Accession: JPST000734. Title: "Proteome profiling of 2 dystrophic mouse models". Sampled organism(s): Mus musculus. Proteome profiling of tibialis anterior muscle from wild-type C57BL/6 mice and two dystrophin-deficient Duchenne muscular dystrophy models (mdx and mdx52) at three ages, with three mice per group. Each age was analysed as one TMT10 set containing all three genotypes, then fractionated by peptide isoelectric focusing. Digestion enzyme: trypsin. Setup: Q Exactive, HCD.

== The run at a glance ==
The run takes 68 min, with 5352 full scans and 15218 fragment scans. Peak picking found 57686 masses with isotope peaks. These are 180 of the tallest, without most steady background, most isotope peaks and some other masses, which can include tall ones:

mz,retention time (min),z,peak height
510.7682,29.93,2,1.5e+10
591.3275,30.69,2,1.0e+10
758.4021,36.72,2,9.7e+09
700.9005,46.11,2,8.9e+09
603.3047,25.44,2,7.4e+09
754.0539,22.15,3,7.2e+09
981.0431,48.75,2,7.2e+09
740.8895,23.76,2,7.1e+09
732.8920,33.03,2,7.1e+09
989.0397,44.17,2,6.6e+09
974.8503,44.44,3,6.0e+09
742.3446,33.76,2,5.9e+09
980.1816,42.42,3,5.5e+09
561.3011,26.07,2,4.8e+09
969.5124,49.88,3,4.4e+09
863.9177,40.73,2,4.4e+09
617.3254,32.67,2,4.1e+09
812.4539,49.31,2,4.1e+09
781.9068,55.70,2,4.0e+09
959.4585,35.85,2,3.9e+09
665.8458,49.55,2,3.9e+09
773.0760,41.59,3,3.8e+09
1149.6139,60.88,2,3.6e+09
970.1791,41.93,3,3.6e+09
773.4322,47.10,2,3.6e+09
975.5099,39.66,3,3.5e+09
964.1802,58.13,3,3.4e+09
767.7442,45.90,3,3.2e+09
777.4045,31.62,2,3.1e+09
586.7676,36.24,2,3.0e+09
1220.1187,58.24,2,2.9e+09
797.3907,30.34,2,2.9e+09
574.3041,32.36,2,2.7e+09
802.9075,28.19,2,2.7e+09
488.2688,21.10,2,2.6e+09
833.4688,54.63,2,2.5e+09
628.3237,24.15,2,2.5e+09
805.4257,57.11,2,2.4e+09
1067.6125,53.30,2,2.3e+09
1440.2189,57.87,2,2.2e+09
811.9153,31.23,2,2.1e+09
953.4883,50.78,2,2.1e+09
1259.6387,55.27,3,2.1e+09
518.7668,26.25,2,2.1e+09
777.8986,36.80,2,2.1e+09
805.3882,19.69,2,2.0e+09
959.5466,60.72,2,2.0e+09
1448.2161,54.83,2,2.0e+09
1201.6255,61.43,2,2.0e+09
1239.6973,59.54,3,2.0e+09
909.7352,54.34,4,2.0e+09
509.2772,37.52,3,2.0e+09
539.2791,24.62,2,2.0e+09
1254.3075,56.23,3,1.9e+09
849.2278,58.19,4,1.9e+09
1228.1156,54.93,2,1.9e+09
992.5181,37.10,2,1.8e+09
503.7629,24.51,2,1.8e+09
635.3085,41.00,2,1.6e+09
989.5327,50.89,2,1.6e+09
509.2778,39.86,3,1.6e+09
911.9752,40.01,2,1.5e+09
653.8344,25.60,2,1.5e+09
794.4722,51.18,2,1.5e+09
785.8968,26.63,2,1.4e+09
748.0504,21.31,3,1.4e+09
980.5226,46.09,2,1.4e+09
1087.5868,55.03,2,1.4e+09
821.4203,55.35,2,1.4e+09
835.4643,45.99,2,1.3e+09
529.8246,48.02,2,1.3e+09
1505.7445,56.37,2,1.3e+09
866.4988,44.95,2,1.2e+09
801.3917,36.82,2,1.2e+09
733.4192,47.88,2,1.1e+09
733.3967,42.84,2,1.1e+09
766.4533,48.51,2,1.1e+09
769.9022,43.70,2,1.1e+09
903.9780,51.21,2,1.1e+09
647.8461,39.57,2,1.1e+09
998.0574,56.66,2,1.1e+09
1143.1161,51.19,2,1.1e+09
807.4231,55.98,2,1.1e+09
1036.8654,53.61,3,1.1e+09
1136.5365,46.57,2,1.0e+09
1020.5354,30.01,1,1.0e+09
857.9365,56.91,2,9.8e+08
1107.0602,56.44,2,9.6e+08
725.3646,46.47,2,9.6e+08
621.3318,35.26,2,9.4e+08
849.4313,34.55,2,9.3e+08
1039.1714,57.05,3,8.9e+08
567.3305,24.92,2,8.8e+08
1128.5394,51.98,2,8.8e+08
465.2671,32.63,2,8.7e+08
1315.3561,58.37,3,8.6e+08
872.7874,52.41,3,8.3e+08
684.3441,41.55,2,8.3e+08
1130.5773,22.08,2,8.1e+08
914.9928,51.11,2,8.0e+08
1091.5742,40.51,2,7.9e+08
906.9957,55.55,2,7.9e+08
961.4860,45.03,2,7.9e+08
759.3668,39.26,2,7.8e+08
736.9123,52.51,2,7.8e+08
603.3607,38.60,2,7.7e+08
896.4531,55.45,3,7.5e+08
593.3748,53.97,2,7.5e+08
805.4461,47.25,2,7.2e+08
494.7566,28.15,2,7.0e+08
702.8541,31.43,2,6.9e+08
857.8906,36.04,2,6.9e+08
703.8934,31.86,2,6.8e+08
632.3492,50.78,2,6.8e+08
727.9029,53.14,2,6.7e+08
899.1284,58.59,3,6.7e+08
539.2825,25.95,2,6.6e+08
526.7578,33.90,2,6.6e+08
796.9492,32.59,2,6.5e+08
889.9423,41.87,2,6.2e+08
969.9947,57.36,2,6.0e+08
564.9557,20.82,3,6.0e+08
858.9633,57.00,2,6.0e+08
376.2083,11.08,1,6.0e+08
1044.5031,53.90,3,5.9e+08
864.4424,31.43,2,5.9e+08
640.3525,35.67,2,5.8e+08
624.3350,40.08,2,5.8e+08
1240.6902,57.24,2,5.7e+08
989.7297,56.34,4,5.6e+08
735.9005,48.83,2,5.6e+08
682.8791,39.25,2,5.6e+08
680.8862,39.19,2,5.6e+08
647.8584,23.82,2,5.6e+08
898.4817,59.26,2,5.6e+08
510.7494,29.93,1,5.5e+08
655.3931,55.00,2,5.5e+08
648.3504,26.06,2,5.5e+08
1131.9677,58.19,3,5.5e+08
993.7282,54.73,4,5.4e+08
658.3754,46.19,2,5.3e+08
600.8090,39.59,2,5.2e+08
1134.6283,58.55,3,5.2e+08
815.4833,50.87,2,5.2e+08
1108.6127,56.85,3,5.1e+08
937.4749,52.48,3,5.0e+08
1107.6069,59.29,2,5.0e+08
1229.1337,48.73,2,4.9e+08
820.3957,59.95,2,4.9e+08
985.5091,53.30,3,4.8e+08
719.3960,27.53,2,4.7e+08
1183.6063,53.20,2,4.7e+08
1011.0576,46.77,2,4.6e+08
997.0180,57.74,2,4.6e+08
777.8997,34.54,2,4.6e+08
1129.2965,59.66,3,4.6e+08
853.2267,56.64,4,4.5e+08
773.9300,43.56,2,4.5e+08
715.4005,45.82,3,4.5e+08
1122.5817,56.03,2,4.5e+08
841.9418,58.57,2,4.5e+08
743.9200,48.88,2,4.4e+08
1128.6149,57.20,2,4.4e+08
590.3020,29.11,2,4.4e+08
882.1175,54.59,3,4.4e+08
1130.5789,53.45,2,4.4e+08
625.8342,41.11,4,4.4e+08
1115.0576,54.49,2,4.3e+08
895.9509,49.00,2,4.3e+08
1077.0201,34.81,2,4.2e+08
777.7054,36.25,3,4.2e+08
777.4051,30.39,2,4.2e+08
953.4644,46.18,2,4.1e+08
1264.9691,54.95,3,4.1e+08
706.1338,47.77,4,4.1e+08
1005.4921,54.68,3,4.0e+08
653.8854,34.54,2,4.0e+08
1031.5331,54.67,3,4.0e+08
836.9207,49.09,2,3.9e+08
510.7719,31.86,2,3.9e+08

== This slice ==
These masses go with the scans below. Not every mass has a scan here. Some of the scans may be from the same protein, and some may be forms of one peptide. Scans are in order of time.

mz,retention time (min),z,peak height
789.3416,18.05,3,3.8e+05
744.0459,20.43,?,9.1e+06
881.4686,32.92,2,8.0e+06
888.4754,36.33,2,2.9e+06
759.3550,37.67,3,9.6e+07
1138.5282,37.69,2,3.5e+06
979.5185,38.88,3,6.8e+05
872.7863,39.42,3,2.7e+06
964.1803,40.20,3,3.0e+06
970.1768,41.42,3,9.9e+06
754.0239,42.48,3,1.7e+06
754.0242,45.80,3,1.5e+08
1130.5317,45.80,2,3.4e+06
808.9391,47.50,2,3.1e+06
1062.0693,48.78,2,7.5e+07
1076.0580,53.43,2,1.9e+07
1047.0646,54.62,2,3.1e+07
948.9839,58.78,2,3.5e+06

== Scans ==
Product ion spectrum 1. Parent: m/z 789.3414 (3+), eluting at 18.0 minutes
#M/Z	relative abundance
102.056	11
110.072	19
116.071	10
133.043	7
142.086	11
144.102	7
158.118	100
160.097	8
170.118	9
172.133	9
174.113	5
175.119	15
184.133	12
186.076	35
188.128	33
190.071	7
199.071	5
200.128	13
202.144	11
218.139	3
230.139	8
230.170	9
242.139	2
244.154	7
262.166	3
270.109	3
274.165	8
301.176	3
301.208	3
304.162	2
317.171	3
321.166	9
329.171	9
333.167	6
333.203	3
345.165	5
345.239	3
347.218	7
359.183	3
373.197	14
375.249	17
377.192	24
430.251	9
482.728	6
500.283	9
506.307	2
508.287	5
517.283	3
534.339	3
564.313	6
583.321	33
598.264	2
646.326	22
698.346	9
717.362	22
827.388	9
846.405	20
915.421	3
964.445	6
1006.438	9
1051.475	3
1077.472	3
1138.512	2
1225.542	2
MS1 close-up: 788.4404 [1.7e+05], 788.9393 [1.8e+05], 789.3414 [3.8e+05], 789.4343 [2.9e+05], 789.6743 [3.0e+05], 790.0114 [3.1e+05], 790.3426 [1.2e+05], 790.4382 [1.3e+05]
Sequence: [+229.1629]-AESEAEC[+57.0215]ASSSHEDM[+15.9949]PVER
Estimated confidence: 0.99
Runners-up: none
Labelled peaks: imm(E) (102.056), imm(H) (110.072), imm(C(cam)) (133.043), y1 (175.119), cleaved tag (230.170), b1 (301.208), y2 (304.162), b2 (430.251), y4 (500.283), b3 (517.283), y5-CH4SO (583.321), b4 (646.326), y6-CH4SO (698.346), b5 (717.362), y7-CH4SO (827.388), b6 (846.405), y8-CH4SO (964.445), b7 (1006.438), y9-CH4SO (1051.475), b8 (1077.472), y10-CH4SO (1138.512), y11-CH4SO (1225.542)

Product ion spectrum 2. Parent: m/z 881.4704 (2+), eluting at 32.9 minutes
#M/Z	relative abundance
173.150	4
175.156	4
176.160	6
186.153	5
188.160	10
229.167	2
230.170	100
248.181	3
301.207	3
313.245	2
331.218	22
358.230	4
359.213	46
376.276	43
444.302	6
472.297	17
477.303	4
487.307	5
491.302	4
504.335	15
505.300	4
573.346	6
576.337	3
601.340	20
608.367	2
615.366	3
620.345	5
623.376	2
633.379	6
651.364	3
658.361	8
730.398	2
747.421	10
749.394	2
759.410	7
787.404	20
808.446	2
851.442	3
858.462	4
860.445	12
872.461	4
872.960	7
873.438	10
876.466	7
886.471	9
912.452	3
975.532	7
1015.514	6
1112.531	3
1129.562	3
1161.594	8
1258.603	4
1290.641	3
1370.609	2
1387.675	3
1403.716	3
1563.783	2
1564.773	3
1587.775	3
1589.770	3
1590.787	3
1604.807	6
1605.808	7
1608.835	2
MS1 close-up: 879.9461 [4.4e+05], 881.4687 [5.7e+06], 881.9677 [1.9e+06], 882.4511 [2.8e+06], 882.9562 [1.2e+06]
Sequence: [+229.1629]-ELEGEVENEQK[+229.1629]
Estimated confidence: 0.99
Runners-up: none
Labelled peaks: cleaved tag (230.170), a1 (331.218), b1 (359.213), y1 (376.276), a2 (444.302), b2 (472.297), y2-NH3 (487.307), y2 (504.335), a3 (573.346), b3 (601.340), y3-H2O (615.366), y3 (633.379), b4 (658.361), y4-NH3 (730.398), y4 (747.421), a5 (759.410), b5 (787.404), parent-H2O^2 (872.461), parent-NH3^2 (872.960), y5 (876.466), b6 (886.471), y6 (975.532), b7 (1015.514), b8-NH3 (1112.531), b8 (1129.562), y8 (1161.594), b9 (1258.603), y9 (1290.641), y10 (1403.716)

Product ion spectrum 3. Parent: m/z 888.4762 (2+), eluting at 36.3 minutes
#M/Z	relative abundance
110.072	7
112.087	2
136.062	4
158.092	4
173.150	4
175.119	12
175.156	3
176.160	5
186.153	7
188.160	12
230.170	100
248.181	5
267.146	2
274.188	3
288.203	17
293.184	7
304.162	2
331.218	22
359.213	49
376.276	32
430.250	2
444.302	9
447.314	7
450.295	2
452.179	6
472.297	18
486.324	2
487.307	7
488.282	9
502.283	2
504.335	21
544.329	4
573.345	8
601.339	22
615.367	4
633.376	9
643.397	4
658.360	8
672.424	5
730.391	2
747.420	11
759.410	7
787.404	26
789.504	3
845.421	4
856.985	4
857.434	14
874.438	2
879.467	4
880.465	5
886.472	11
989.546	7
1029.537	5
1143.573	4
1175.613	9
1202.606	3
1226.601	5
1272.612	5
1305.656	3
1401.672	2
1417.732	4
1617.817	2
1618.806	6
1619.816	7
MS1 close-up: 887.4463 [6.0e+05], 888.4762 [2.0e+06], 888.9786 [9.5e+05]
Compared with scan 2, the neutral mass is about 14.01 Da heavier. Shared peaks include that scan's b3, b4, b5, b6, y1, y2, y3 and y4. Moved by the same mass: scan 2's b7 to 1029.537, b8 to 1143.573, b9 to 1272.612, y6 to 989.546, y8 to 1175.613.
Sequence: [+229.1629]-ELEGEVE[+14.0157]NEQK[+229.1629]
Estimated confidence: 0.90
Runners-up: none
Labelled peaks: cleaved tag (230.170), a1 (331.218), b1 (359.213), y1 (376.276), a2 (444.302), b2 (472.297), y2-H2O (486.324), y2-NH3 (487.307), y2 (504.335), a3 (573.345), b3 (601.339), y3-H2O (615.367), y3 (633.376), b4 (658.360), y4-NH3 (730.391), y4 (747.420), a5 (759.410), b5 (787.404), parent-H2O^2 (879.467), b6 (886.472), y6 (989.546), b7 (1029.537), b8 (1143.573), y8 (1175.613), b9 (1272.612), y10 (1417.732)

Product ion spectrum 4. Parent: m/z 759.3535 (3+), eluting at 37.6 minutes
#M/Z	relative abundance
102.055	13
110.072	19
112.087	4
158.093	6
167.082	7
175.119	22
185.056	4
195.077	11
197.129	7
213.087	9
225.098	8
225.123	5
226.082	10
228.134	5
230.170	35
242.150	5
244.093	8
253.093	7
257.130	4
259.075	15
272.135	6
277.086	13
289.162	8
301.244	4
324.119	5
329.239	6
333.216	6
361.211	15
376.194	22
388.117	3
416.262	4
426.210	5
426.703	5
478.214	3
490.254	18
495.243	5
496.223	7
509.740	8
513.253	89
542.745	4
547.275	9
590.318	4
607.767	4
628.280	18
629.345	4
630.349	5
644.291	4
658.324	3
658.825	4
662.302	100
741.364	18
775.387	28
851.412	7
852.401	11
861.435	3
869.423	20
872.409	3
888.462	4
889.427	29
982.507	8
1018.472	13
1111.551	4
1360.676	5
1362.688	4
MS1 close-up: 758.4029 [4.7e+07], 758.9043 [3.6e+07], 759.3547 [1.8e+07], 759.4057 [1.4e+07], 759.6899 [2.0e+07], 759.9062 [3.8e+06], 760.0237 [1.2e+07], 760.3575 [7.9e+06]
Sequence: [+229.1629]-MEGDLNEM[+15.9949]EIQLN[+0.9840]HSNR
Estimated confidence: 0.99
Runners-up: none
Labelled peaks: imm(E) (102.055), imm(H) (110.072), imm(R-NH3) (112.087), y1-NH3 (158.093), y1 (175.119), internal HS (225.098), internal NE-H2O (226.082), internal LN (228.134), cleaved tag (230.170), internal IQ (242.150), internal NE (244.093), internal N[+0.9840]H (253.093), y4^2 (257.130), internal EM[+15.9949]-H2O (259.075), y2-NH3 (272.135), internal EM[+15.9949] (277.086), y2 (289.162), a1 (333.216), b1 (361.211), y3 (376.194), y7-H2O^2 (426.210), y7-NH3^2 (426.703), b2 (490.254), y4-H2O (495.243), y4-NH3 (496.223), y4 (513.253), b3 (547.275), y5 (628.280), b4-H2O (644.291), b4 (662.302), y6 (741.364), b5 (775.387), y7-H2O (851.412), y7-NH3 (852.401), a6 (861.435), y7 (869.423), b6-NH3 (872.409), b6 (889.427), y8 (982.507), b7 (1018.472), y9 (1111.551)

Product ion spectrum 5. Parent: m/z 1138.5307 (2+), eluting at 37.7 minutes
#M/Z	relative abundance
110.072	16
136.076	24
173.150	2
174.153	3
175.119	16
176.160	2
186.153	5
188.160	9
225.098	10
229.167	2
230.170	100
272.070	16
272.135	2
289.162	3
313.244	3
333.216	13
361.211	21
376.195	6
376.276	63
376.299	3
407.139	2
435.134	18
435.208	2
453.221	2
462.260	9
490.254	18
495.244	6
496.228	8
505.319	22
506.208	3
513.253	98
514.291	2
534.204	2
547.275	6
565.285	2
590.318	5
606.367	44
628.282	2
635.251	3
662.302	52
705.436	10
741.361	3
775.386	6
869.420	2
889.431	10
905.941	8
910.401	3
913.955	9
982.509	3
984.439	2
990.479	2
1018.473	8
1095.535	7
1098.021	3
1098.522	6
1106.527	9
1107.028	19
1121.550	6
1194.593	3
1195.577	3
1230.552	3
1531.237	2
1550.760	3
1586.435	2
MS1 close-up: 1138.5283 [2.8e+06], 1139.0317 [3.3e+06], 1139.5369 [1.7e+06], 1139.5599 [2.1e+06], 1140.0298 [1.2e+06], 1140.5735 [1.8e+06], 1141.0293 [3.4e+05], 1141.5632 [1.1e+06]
Same neutral mass as scan 4, in a different charge state and at about the same time. Shared peaks include scan 4's y1, y2, y3, y4, y5, y6, y7 and y8.
Sequence: [+229.1629]-MEGDLNEM[+15.9949]EIQLN[+0.9840]HSNR
Estimated confidence: 0.99
Runners-up: none
Labelled peaks: imm(H) (110.072), y1 (175.119), internal HS (225.098), cleaved tag (230.170), y2-NH3 (272.135), y2 (289.162), a1 (333.216), b1 (361.211), y3 (376.195), a2 (462.260), b2 (490.254), y4-H2O (495.244), y4-NH3 (496.228), y4 (513.253), b3 (547.275), y5 (628.282), b4 (662.302), y6 (741.361), b5 (775.386), y7 (869.420), b6 (889.431), y8 (982.509), a7 (990.479), b7 (1018.473), parent-CH4SO^2 (1106.527), parent-CH4SO^2 iso1 (1107.028), y10-CH4SO (1194.593), b9-CH4SO (1230.552), y13-CH4SO (1550.760)

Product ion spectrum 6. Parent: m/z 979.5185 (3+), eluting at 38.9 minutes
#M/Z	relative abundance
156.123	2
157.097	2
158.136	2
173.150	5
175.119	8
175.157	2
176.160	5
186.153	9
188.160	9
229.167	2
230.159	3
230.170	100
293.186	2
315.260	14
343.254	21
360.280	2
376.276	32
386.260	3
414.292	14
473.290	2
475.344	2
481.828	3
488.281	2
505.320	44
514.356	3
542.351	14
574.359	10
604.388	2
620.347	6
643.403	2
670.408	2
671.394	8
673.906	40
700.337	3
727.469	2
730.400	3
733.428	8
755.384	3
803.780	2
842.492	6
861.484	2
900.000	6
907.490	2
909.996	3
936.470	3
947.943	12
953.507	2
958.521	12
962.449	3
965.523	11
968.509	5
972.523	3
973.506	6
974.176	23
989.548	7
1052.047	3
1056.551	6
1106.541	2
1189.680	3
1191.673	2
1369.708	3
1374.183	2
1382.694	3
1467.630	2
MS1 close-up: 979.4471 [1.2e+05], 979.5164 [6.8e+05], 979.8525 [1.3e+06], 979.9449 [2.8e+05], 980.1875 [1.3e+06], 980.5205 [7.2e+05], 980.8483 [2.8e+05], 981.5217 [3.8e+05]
Sequence: no reliable match

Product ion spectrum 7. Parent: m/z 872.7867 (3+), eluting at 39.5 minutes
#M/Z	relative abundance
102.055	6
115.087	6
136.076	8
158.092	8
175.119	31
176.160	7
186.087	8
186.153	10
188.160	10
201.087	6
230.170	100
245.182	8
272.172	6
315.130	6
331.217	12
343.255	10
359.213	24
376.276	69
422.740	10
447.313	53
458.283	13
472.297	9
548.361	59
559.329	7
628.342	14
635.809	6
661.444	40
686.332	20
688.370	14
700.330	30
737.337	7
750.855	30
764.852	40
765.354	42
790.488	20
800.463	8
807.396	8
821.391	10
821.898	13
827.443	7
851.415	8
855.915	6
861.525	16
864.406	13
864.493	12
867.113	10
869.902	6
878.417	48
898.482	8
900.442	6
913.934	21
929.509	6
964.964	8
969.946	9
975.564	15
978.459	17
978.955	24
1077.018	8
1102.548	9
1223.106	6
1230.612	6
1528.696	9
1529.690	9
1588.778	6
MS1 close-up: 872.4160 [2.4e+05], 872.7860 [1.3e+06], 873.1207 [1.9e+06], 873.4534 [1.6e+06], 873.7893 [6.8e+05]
Sequence: [+229.1629]-EVTERAED[-18.0106]EEEINAELTAK[+229.1629]
Estimated confidence: 0.70
Runners-up: [+229.1629]-EVTERAE[-18.0106]DEEEINAELTAK[+229.1629] (confidence 0.10); [+229.1629]-EVTERAEDE[-18.0106]EEINAELTAK[+229.1629] (confidence 0.10)
Labelled peaks (first sequence): imm(E) (102.055), internal NA-CO (158.092), internal NA (186.087), internal AE (201.087), cleaved tag (230.170), internal NAE (315.130), a1 (331.217), b1 (359.213), y1 (376.276), b5^2 (422.740), y2 (447.313), b2 (458.283), y3 (548.361), b3 (559.329), b9^2 (635.809), y4 (661.444), b4 (688.370), b10^2 (700.330), b11^2 (764.852), b11^2 iso1 (765.354), y5 (790.488), b12^2 (821.391), b12^2 iso1 (821.898), b5-NH3 (827.443), y13^2 (851.415), y6 (861.525), parent-NH3^3 (867.113), b13-NH3^2 (869.902), b13^2 (878.417), b6-NH3 (898.482), b14^2 (913.934), b15-NH3^2 (969.946), y7 (975.564), b15^2 (978.459), b15^2 iso1 (978.955), b11 (1528.696), b11 iso1 (1529.690)

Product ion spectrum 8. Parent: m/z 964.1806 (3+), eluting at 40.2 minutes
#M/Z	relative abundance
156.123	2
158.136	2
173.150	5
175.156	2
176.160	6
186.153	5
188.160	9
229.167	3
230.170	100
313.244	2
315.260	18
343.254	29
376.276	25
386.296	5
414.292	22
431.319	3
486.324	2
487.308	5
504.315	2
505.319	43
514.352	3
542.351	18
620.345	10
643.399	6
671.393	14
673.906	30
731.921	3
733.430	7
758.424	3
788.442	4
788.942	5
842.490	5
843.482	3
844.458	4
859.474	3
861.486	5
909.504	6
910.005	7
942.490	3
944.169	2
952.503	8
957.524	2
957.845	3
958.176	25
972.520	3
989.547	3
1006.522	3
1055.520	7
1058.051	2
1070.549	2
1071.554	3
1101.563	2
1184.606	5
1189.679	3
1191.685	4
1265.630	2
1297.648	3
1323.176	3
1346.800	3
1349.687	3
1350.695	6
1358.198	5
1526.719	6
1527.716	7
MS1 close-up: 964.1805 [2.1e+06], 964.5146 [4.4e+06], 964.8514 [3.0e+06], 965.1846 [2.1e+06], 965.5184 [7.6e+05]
Sequence: [+229.1629]-LAQESTMD[-18.0106]VENDK[+229.1629]QQLDEK[+229.1629]
Estimated confidence: 0.65
Runners-up: [+229.1629]-LAQESTMDVE[-18.0106]NDK[+229.1629]QQLDEK[+229.1629] (confidence 0.10); [+229.1629]-LAQESTMDVEND[-18.0106]K[+229.1629]QQLDEK[+229.1629] (confidence 0.10)
Labelled peaks (first sequence): cleaved tag (230.170), a1 (315.260), b1 (343.254), y1 (376.276), a2 (386.296), b2 (414.292), internal K[+229.1629]Q (486.324), y2-H2O (487.308), y2 (505.319), a3 (514.352), b3 (542.351), y3 (620.345), a4 (643.399), b4 (671.393), y7^2 (673.906), y4 (733.430), b5 (758.424), y9^2 (788.442), y9^2 iso1 (788.942), y5-H2O (843.482), y5-NH3 (844.458), b6 (859.474), y5 (861.486), b13-H2O^2 (942.490), parent-H2O^3 (958.176), y6 (989.547), y14-H2O^2 (1058.051), b15-H2O^2 (1070.549), y15-H2O^2 (1101.563), b17-H2O^2 (1184.606), y18-H2O^2 (1265.630), y7 (1346.800)

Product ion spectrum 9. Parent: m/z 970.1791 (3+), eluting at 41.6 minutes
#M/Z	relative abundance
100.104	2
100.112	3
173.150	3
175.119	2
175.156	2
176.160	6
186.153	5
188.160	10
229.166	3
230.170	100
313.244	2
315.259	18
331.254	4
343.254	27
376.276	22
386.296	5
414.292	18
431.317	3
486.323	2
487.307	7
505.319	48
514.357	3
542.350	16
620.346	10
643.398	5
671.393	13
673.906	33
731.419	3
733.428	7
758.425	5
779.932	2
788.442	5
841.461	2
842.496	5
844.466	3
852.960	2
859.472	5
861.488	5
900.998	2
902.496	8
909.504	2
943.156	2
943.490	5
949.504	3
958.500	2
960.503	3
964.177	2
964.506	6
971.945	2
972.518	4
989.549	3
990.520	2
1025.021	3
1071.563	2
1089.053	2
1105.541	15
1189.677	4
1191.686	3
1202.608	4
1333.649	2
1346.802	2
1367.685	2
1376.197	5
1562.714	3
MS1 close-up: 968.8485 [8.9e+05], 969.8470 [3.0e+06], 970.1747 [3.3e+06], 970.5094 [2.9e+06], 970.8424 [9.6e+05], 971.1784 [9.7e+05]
Sequence: [+229.1629]-LAQESTMDVENDK[+229.1629]QQLDEK[+229.1629]
Estimated confidence: 0.99
Runners-up: none
Labelled peaks: cleaved tag (230.170), a1 (315.259), b1 (343.254), y1 (376.276), a2 (386.296), b2 (414.292), internal K[+229.1629]Q (486.323), y2-H2O (487.307), y2 (505.319), a3 (514.357), b3 (542.350), y3 (620.346), a4 (643.398), b4 (671.393), y7^2 (673.906), y8^2 (731.419), y4 (733.428), b5 (758.425), y9-NH3^2 (779.932), y9^2 (788.442), b6-H2O (841.461), y5-NH3 (844.466), y10^2 (852.960), b6 (859.472), y5 (861.488), y11^2 (902.496), parent-H2O^3 (964.177), parent-NH3^3 (964.506), y6 (989.549), b7 (990.520), b8 (1105.541), b17^2 (1202.608), b10 (1333.649), y7 (1346.802), b12 (1562.714)

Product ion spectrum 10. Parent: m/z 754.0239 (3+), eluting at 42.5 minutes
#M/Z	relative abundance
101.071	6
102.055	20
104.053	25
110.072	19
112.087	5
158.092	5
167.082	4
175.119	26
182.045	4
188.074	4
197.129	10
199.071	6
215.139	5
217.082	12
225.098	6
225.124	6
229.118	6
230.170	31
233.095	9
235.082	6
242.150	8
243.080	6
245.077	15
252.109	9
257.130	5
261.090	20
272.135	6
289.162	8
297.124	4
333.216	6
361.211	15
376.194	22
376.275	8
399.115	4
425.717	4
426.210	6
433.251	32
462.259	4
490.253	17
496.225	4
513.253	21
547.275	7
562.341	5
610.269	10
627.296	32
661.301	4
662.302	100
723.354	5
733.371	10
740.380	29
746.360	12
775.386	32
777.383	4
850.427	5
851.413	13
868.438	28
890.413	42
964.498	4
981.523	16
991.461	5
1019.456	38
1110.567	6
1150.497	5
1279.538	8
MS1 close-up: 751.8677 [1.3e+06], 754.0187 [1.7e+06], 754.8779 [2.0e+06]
Relative to scan 4, this peptide measures about 15.99 Da lighter. The peaks in common include that scan's b3, b4, b5, y1, y2, y3, y4 and y4^2.
Sequence: [+229.1629]-MEGDLN[+0.9840]EMEIQLNHSNR
Estimated confidence: 0.99
Runners-up: none
Labelled peaks: imm(Q) (101.071), imm(E) (102.055), imm(M) (104.053), imm(H) (110.072), imm(R-NH3) (112.087), y1-NH3 (158.092), y1 (175.119), internal N[+0.9840]E-CO (217.082), internal HS (225.098), internal DL (229.118), cleaved tag (230.170), internal EM-CO (233.095), internal IQ (242.150), internal EM-H2O (243.080), internal N[+0.9840]E (245.077), internal NH (252.109), y4^2 (257.130), internal EM (261.090), y2-NH3 (272.135), y2 (289.162), a1 (333.216), b1 (361.211), y3 (376.194), y7-H2O^2 (425.717), y7-NH3^2 (426.210), a2 (462.259), b2 (490.253), y4-NH3 (496.225), y4 (513.253), b3 (547.275), y5-NH3 (610.269), y5 (627.296), b4 (662.302), y6-NH3 (723.354), y6 (740.380), b5 (775.386), y7-H2O (850.427), y7-NH3 (851.413), y7 (868.438), b6 (890.413), y8-NH3 (964.498), y8 (981.523), a7 (991.461), b7 (1019.456), y9 (1110.567), b8 (1150.497), b9 (1279.538)

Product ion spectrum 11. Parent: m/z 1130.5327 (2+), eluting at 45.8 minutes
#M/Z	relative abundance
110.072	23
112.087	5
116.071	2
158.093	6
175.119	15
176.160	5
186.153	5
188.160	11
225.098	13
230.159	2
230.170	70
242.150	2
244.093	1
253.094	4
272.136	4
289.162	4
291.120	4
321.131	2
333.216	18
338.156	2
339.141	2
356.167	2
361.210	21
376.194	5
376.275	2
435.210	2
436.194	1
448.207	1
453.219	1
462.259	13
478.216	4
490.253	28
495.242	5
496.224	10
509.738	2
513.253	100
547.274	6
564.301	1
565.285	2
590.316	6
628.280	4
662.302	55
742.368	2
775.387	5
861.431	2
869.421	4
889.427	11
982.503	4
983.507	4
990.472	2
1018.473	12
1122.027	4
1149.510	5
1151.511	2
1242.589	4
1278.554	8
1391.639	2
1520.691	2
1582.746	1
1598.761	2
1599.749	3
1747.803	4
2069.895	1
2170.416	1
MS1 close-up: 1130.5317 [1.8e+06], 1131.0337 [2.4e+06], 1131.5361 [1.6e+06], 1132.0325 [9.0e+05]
Same neutral mass as scan 10, in a different charge state, but 3 min later. A modification may sit on another residue here, which would move the fragments between the two sites. The peaks in common include that scan's b2, b3, b4, b5, y1, y2, y3 and y4.
Sequence: [+229.1629]-MEGDLNEMEIQLN[+0.9840]HSNR
Estimated confidence: 0.99
Runners-up: none
Labelled peaks: imm(H) (110.072), imm(R-NH3) (112.087), y1-NH3 (158.093), y1 (175.119), internal HS (225.098), cleaved tag (230.170), internal IQ (242.150), internal NE (244.093), internal N[+0.9840]H (253.094), y2-NH3 (272.136), y2 (289.162), internal HSN-H2O (321.131), a1 (333.216), internal HSN (339.141), b1 (361.210), y3 (376.194), a2 (462.259), b2 (490.253), y4-H2O (495.242), y4-NH3 (496.224), y4 (513.253), b3 (547.274), y5 (628.280), b4 (662.302), b5 (775.387), a6 (861.431), y7 (869.421), b6 (889.427), y8 (982.503), y8 iso1 (983.507), a7 (990.472), b7 (1018.473), parent-NH3^2 (1122.027), b8 (1149.510), y10 (1242.589), b9 (1278.554), b10 (1391.639), y13 (1598.761), b13 (1747.803)

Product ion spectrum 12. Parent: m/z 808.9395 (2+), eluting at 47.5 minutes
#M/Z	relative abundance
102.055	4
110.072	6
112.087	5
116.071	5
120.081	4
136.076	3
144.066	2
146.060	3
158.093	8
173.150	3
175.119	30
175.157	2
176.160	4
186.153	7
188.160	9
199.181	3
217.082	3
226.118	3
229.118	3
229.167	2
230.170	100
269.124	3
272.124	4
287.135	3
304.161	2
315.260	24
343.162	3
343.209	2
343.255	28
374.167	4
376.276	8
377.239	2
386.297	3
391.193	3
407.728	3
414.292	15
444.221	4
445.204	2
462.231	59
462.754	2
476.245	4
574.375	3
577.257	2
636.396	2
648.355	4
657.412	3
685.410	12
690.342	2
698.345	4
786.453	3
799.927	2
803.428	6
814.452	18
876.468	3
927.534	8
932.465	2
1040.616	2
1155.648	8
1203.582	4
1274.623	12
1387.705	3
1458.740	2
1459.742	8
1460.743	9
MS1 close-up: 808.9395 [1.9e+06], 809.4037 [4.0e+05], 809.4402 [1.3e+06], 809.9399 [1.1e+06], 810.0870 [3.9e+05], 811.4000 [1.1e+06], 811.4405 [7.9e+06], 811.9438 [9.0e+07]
Sequence: [+229.1629]-IAE[+14.0157]QELLDASER
Estimated confidence: 0.85
Runners-up: anything else (confidence 0.15)
Labelled peaks: imm(E) (102.055), imm(R-NH3) (112.087), y1-NH3 (158.093), y1 (175.119), internal SE (217.082), internal LD (229.118), cleaved tag (230.170), internal E[+14.0157]Q (272.124), y2-NH3 (287.135), y2 (304.161), a1 (315.260), internal AE[+14.0157]Q (343.162), b1 (343.255), y3-NH3 (374.167), a2 (386.297), y3 (391.193), b2 (414.292), y4-H2O (444.221), y4-NH3 (445.204), y4 (462.231), y5 (577.257), a4 (657.412), b4 (685.410), y6 (690.342), a5 (786.453), parent-H2O^2 (799.927), y7 (803.428), b5 (814.452), b6 (927.534), y8 (932.465), b7 (1040.616), b8 (1155.648), y10 (1203.582), y11 (1274.623)

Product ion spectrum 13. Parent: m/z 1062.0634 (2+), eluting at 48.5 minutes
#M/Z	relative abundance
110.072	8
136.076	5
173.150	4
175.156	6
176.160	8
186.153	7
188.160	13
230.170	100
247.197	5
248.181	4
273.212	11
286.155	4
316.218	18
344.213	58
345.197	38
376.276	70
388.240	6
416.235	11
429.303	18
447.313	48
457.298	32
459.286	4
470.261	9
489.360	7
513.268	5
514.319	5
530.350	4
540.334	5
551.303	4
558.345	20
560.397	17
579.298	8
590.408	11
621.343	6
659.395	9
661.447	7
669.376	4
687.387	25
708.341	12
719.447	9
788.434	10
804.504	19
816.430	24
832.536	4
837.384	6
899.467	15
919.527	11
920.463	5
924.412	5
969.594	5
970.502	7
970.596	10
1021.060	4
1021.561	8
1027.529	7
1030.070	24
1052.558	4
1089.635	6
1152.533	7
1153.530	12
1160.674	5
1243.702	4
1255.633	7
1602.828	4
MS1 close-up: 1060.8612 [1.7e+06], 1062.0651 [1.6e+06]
Sequence: [+229.1629]-NLTEEM[+15.9949]AGLDE[+14.0157]TIAK[+229.1629]
Estimated confidence: 0.90
Runners-up: none
Labelled peaks: cleaved tag (230.170), a1 (316.218), b1 (344.213), y1 (376.276), a2 (429.303), y2 (447.313), b2 (457.298), a3 (530.350), b3-H2O (540.334), b3 (558.345), y3 (560.397), a4 (659.395), y4 (661.447), b4-H2O (669.376), b4 (687.387), a5 (788.434), y5 (804.504), b5 (816.430), b6-CH4SO (899.467), y6 (919.527), b7-CH4SO (970.502), b8-CH4SO (1027.529), parent-CH4SO^2 (1030.070), y8 (1089.635), y9 (1160.674), y10-CH4SO (1243.702), b10-CH4SO (1255.633)

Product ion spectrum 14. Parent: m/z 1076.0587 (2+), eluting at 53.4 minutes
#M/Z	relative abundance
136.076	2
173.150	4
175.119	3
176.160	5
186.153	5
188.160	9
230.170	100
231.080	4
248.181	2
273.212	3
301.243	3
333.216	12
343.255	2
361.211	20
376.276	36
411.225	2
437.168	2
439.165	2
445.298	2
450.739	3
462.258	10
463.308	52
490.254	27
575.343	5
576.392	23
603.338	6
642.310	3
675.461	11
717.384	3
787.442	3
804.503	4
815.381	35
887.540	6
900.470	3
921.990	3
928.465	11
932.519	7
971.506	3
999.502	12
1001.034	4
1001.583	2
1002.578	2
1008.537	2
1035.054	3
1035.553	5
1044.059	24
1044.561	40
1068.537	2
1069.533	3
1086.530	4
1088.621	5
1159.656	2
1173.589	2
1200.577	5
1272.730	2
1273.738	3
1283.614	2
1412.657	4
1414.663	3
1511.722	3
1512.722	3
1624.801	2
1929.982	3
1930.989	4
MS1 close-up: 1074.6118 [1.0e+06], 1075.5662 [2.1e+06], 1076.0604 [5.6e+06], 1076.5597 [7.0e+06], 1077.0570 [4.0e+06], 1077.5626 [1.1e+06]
Sequence: [+229.1629]-MEIDD[-18.0106]LASNM[+15.9949]EVISK[+229.1629]
Estimated confidence: 0.55
Runners-up: [+229.1629]-MEID[-18.0106]DLASNM[+15.9949]EVISK[+229.1629] (confidence 0.35)
Labelled peaks (first sequence): cleaved tag (230.170), a1 (333.216), b1 (361.211), y1 (376.276), y2-H2O (445.298), a2 (462.258), y2 (463.308), b2 (490.254), a3 (575.343), y3 (576.392), b3 (603.338), y4 (675.461), y11^2 (717.384), y5 (804.503), b5 (815.381), y6-CH4SO (887.540), a6 (900.470), b6 (928.465), a7 (971.506), b7 (999.502), y7-CH4SO (1001.583), y7-CH4SO iso1 (1002.578), parent-CH4SO^2 (1044.059), parent-CH4SO^2 iso1 (1044.561), b8 (1086.530), y8-CH4SO (1088.621), y9-CH4SO (1159.656), b9 (1200.577), y10-CH4SO (1272.730), b10-CH4SO (1283.614), b11-CH4SO (1412.657), b12-CH4SO (1511.722), b12-CH4SO iso1 (1512.722), b13-CH4SO (1624.801)

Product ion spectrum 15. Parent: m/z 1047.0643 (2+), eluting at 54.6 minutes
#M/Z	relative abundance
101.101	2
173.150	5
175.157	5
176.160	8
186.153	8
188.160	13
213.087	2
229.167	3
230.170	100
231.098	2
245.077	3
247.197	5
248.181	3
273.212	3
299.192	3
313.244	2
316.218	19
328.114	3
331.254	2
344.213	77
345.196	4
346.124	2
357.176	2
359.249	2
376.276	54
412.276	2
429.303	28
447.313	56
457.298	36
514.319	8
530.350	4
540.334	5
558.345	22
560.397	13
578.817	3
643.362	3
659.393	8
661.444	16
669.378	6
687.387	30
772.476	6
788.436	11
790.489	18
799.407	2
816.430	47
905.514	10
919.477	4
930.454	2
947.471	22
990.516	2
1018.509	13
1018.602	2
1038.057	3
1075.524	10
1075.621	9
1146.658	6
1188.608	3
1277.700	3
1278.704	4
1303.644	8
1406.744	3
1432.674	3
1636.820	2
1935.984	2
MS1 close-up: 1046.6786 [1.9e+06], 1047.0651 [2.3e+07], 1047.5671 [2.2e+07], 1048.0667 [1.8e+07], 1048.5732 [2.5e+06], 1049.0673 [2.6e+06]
Against scan 13, this peptide measures about 30.00 Da lighter. Shared peaks include that scan's b2, b3, b4, b5, y1, y2, y3 and y4.
Sequence: [+229.1629]-NLTEEMAGLDETIAK[+229.1629]
Estimated confidence: 0.99
Runners-up: none
Labelled peaks: internal TE-H2O (213.087), cleaved tag (230.170), internal TE (231.098), internal DE (245.077), a1 (316.218), internal DET-H2O (328.114), b1 (344.213), internal DET (346.124), internal AGLD (357.176), y1-NH3 (359.249), y1 (376.276), a2 (429.303), y2 (447.313), b2 (457.298), a3 (530.350), b3-H2O (540.334), b3 (558.345), y3 (560.397), a4 (659.393), y4 (661.444), b4-H2O (669.378), b4 (687.387), y5-H2O (772.476), a5 (788.436), y5 (790.489), b5-NH3 (799.407), b5 (816.430), y6 (905.514), a6 (919.477), b6 (947.471), a7 (990.516), b7 (1018.509), y7 (1018.602), parent-H2O^2 (1038.057), b8 (1075.524), y8 (1075.621), y9 (1146.658), b9 (1188.608), y10 (1277.700), y10 iso1 (1278.704), b10 (1303.644), y11 (1406.744), b11 (1432.674), y13 (1636.820)

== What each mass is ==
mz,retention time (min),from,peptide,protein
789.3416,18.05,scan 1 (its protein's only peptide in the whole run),[+229.1629]-AESEAEC[+57.0215]ASSSHEDM[+15.9949]PVER,Rxrg (rests on one peptide)
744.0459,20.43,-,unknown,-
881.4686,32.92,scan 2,[+229.1629]-ELEGEVENEQK[+229.1629],Myh1 (or a close relative)
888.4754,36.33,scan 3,[+229.1629]-ELEGEVE[+14.0157]NEQK[+229.1629],Myh1 (or a close relative)
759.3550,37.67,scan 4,[+229.1629]-MEGDLNEM[+15.9949]EIQLN[+0.9840]HSNR,Myh1 (or a close relative)
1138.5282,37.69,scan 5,[+229.1629]-MEGDLNEM[+15.9949]EIQLN[+0.9840]HSNR,Myh1 (or a close relative)
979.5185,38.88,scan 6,unknown,-
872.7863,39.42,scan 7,[+229.1629]-EVTERAED[-18.0106]EEEINAELTAK[+229.1629] (site uncertain),Myh1 (or a close relative)
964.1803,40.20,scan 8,[+229.1629]-LAQESTMD[-18.0106]VENDK[+229.1629]QQLDEK[+229.1629] (site uncertain),Myh1
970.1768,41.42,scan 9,[+229.1629]-LAQESTMDVENDK[+229.1629]QQLDEK[+229.1629],Myh1
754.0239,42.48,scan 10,[+229.1629]-MEGDLN[+0.9840]EMEIQLNHSNR,Myh1 (or a close relative)
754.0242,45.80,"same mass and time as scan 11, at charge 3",[+229.1629]-MEGDLNEMEIQLN[+0.9840]HSNR,Myh1 (or a close relative)
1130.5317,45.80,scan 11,[+229.1629]-MEGDLNEMEIQLN[+0.9840]HSNR,Myh1 (or a close relative)
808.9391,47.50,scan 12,[+229.1629]-IAE[+14.0157]QELLDASER,Myh1 (or a close relative)
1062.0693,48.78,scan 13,[+229.1629]-NLTEEM[+15.9949]AGLDE[+14.0157]TIAK[+229.1629],Myh1 (or a close relative)
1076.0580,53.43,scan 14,[+229.1629]-MEIDD[-18.0106]LASNM[+15.9949]EVISK[+229.1629] (site uncertain),Myh1
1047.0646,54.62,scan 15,[+229.1629]-NLTEEMAGLDETIAK[+229.1629],Myh1 (or a close relative)
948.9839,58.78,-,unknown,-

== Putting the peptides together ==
- Scans 2, 3, 4, 5, 7, 8, 9, 10, 11, 12, 13, 14 and 15: 7 peptides of Myosin-1 (Myh1, Q5SX40). These scans cover residues 928-946, 984-998, 1068-1086, 1233-1247, 1625-1641, 1708-1719 and 1828-1838 of its 1942 residues. 5 of the peptides could also come from a close relative.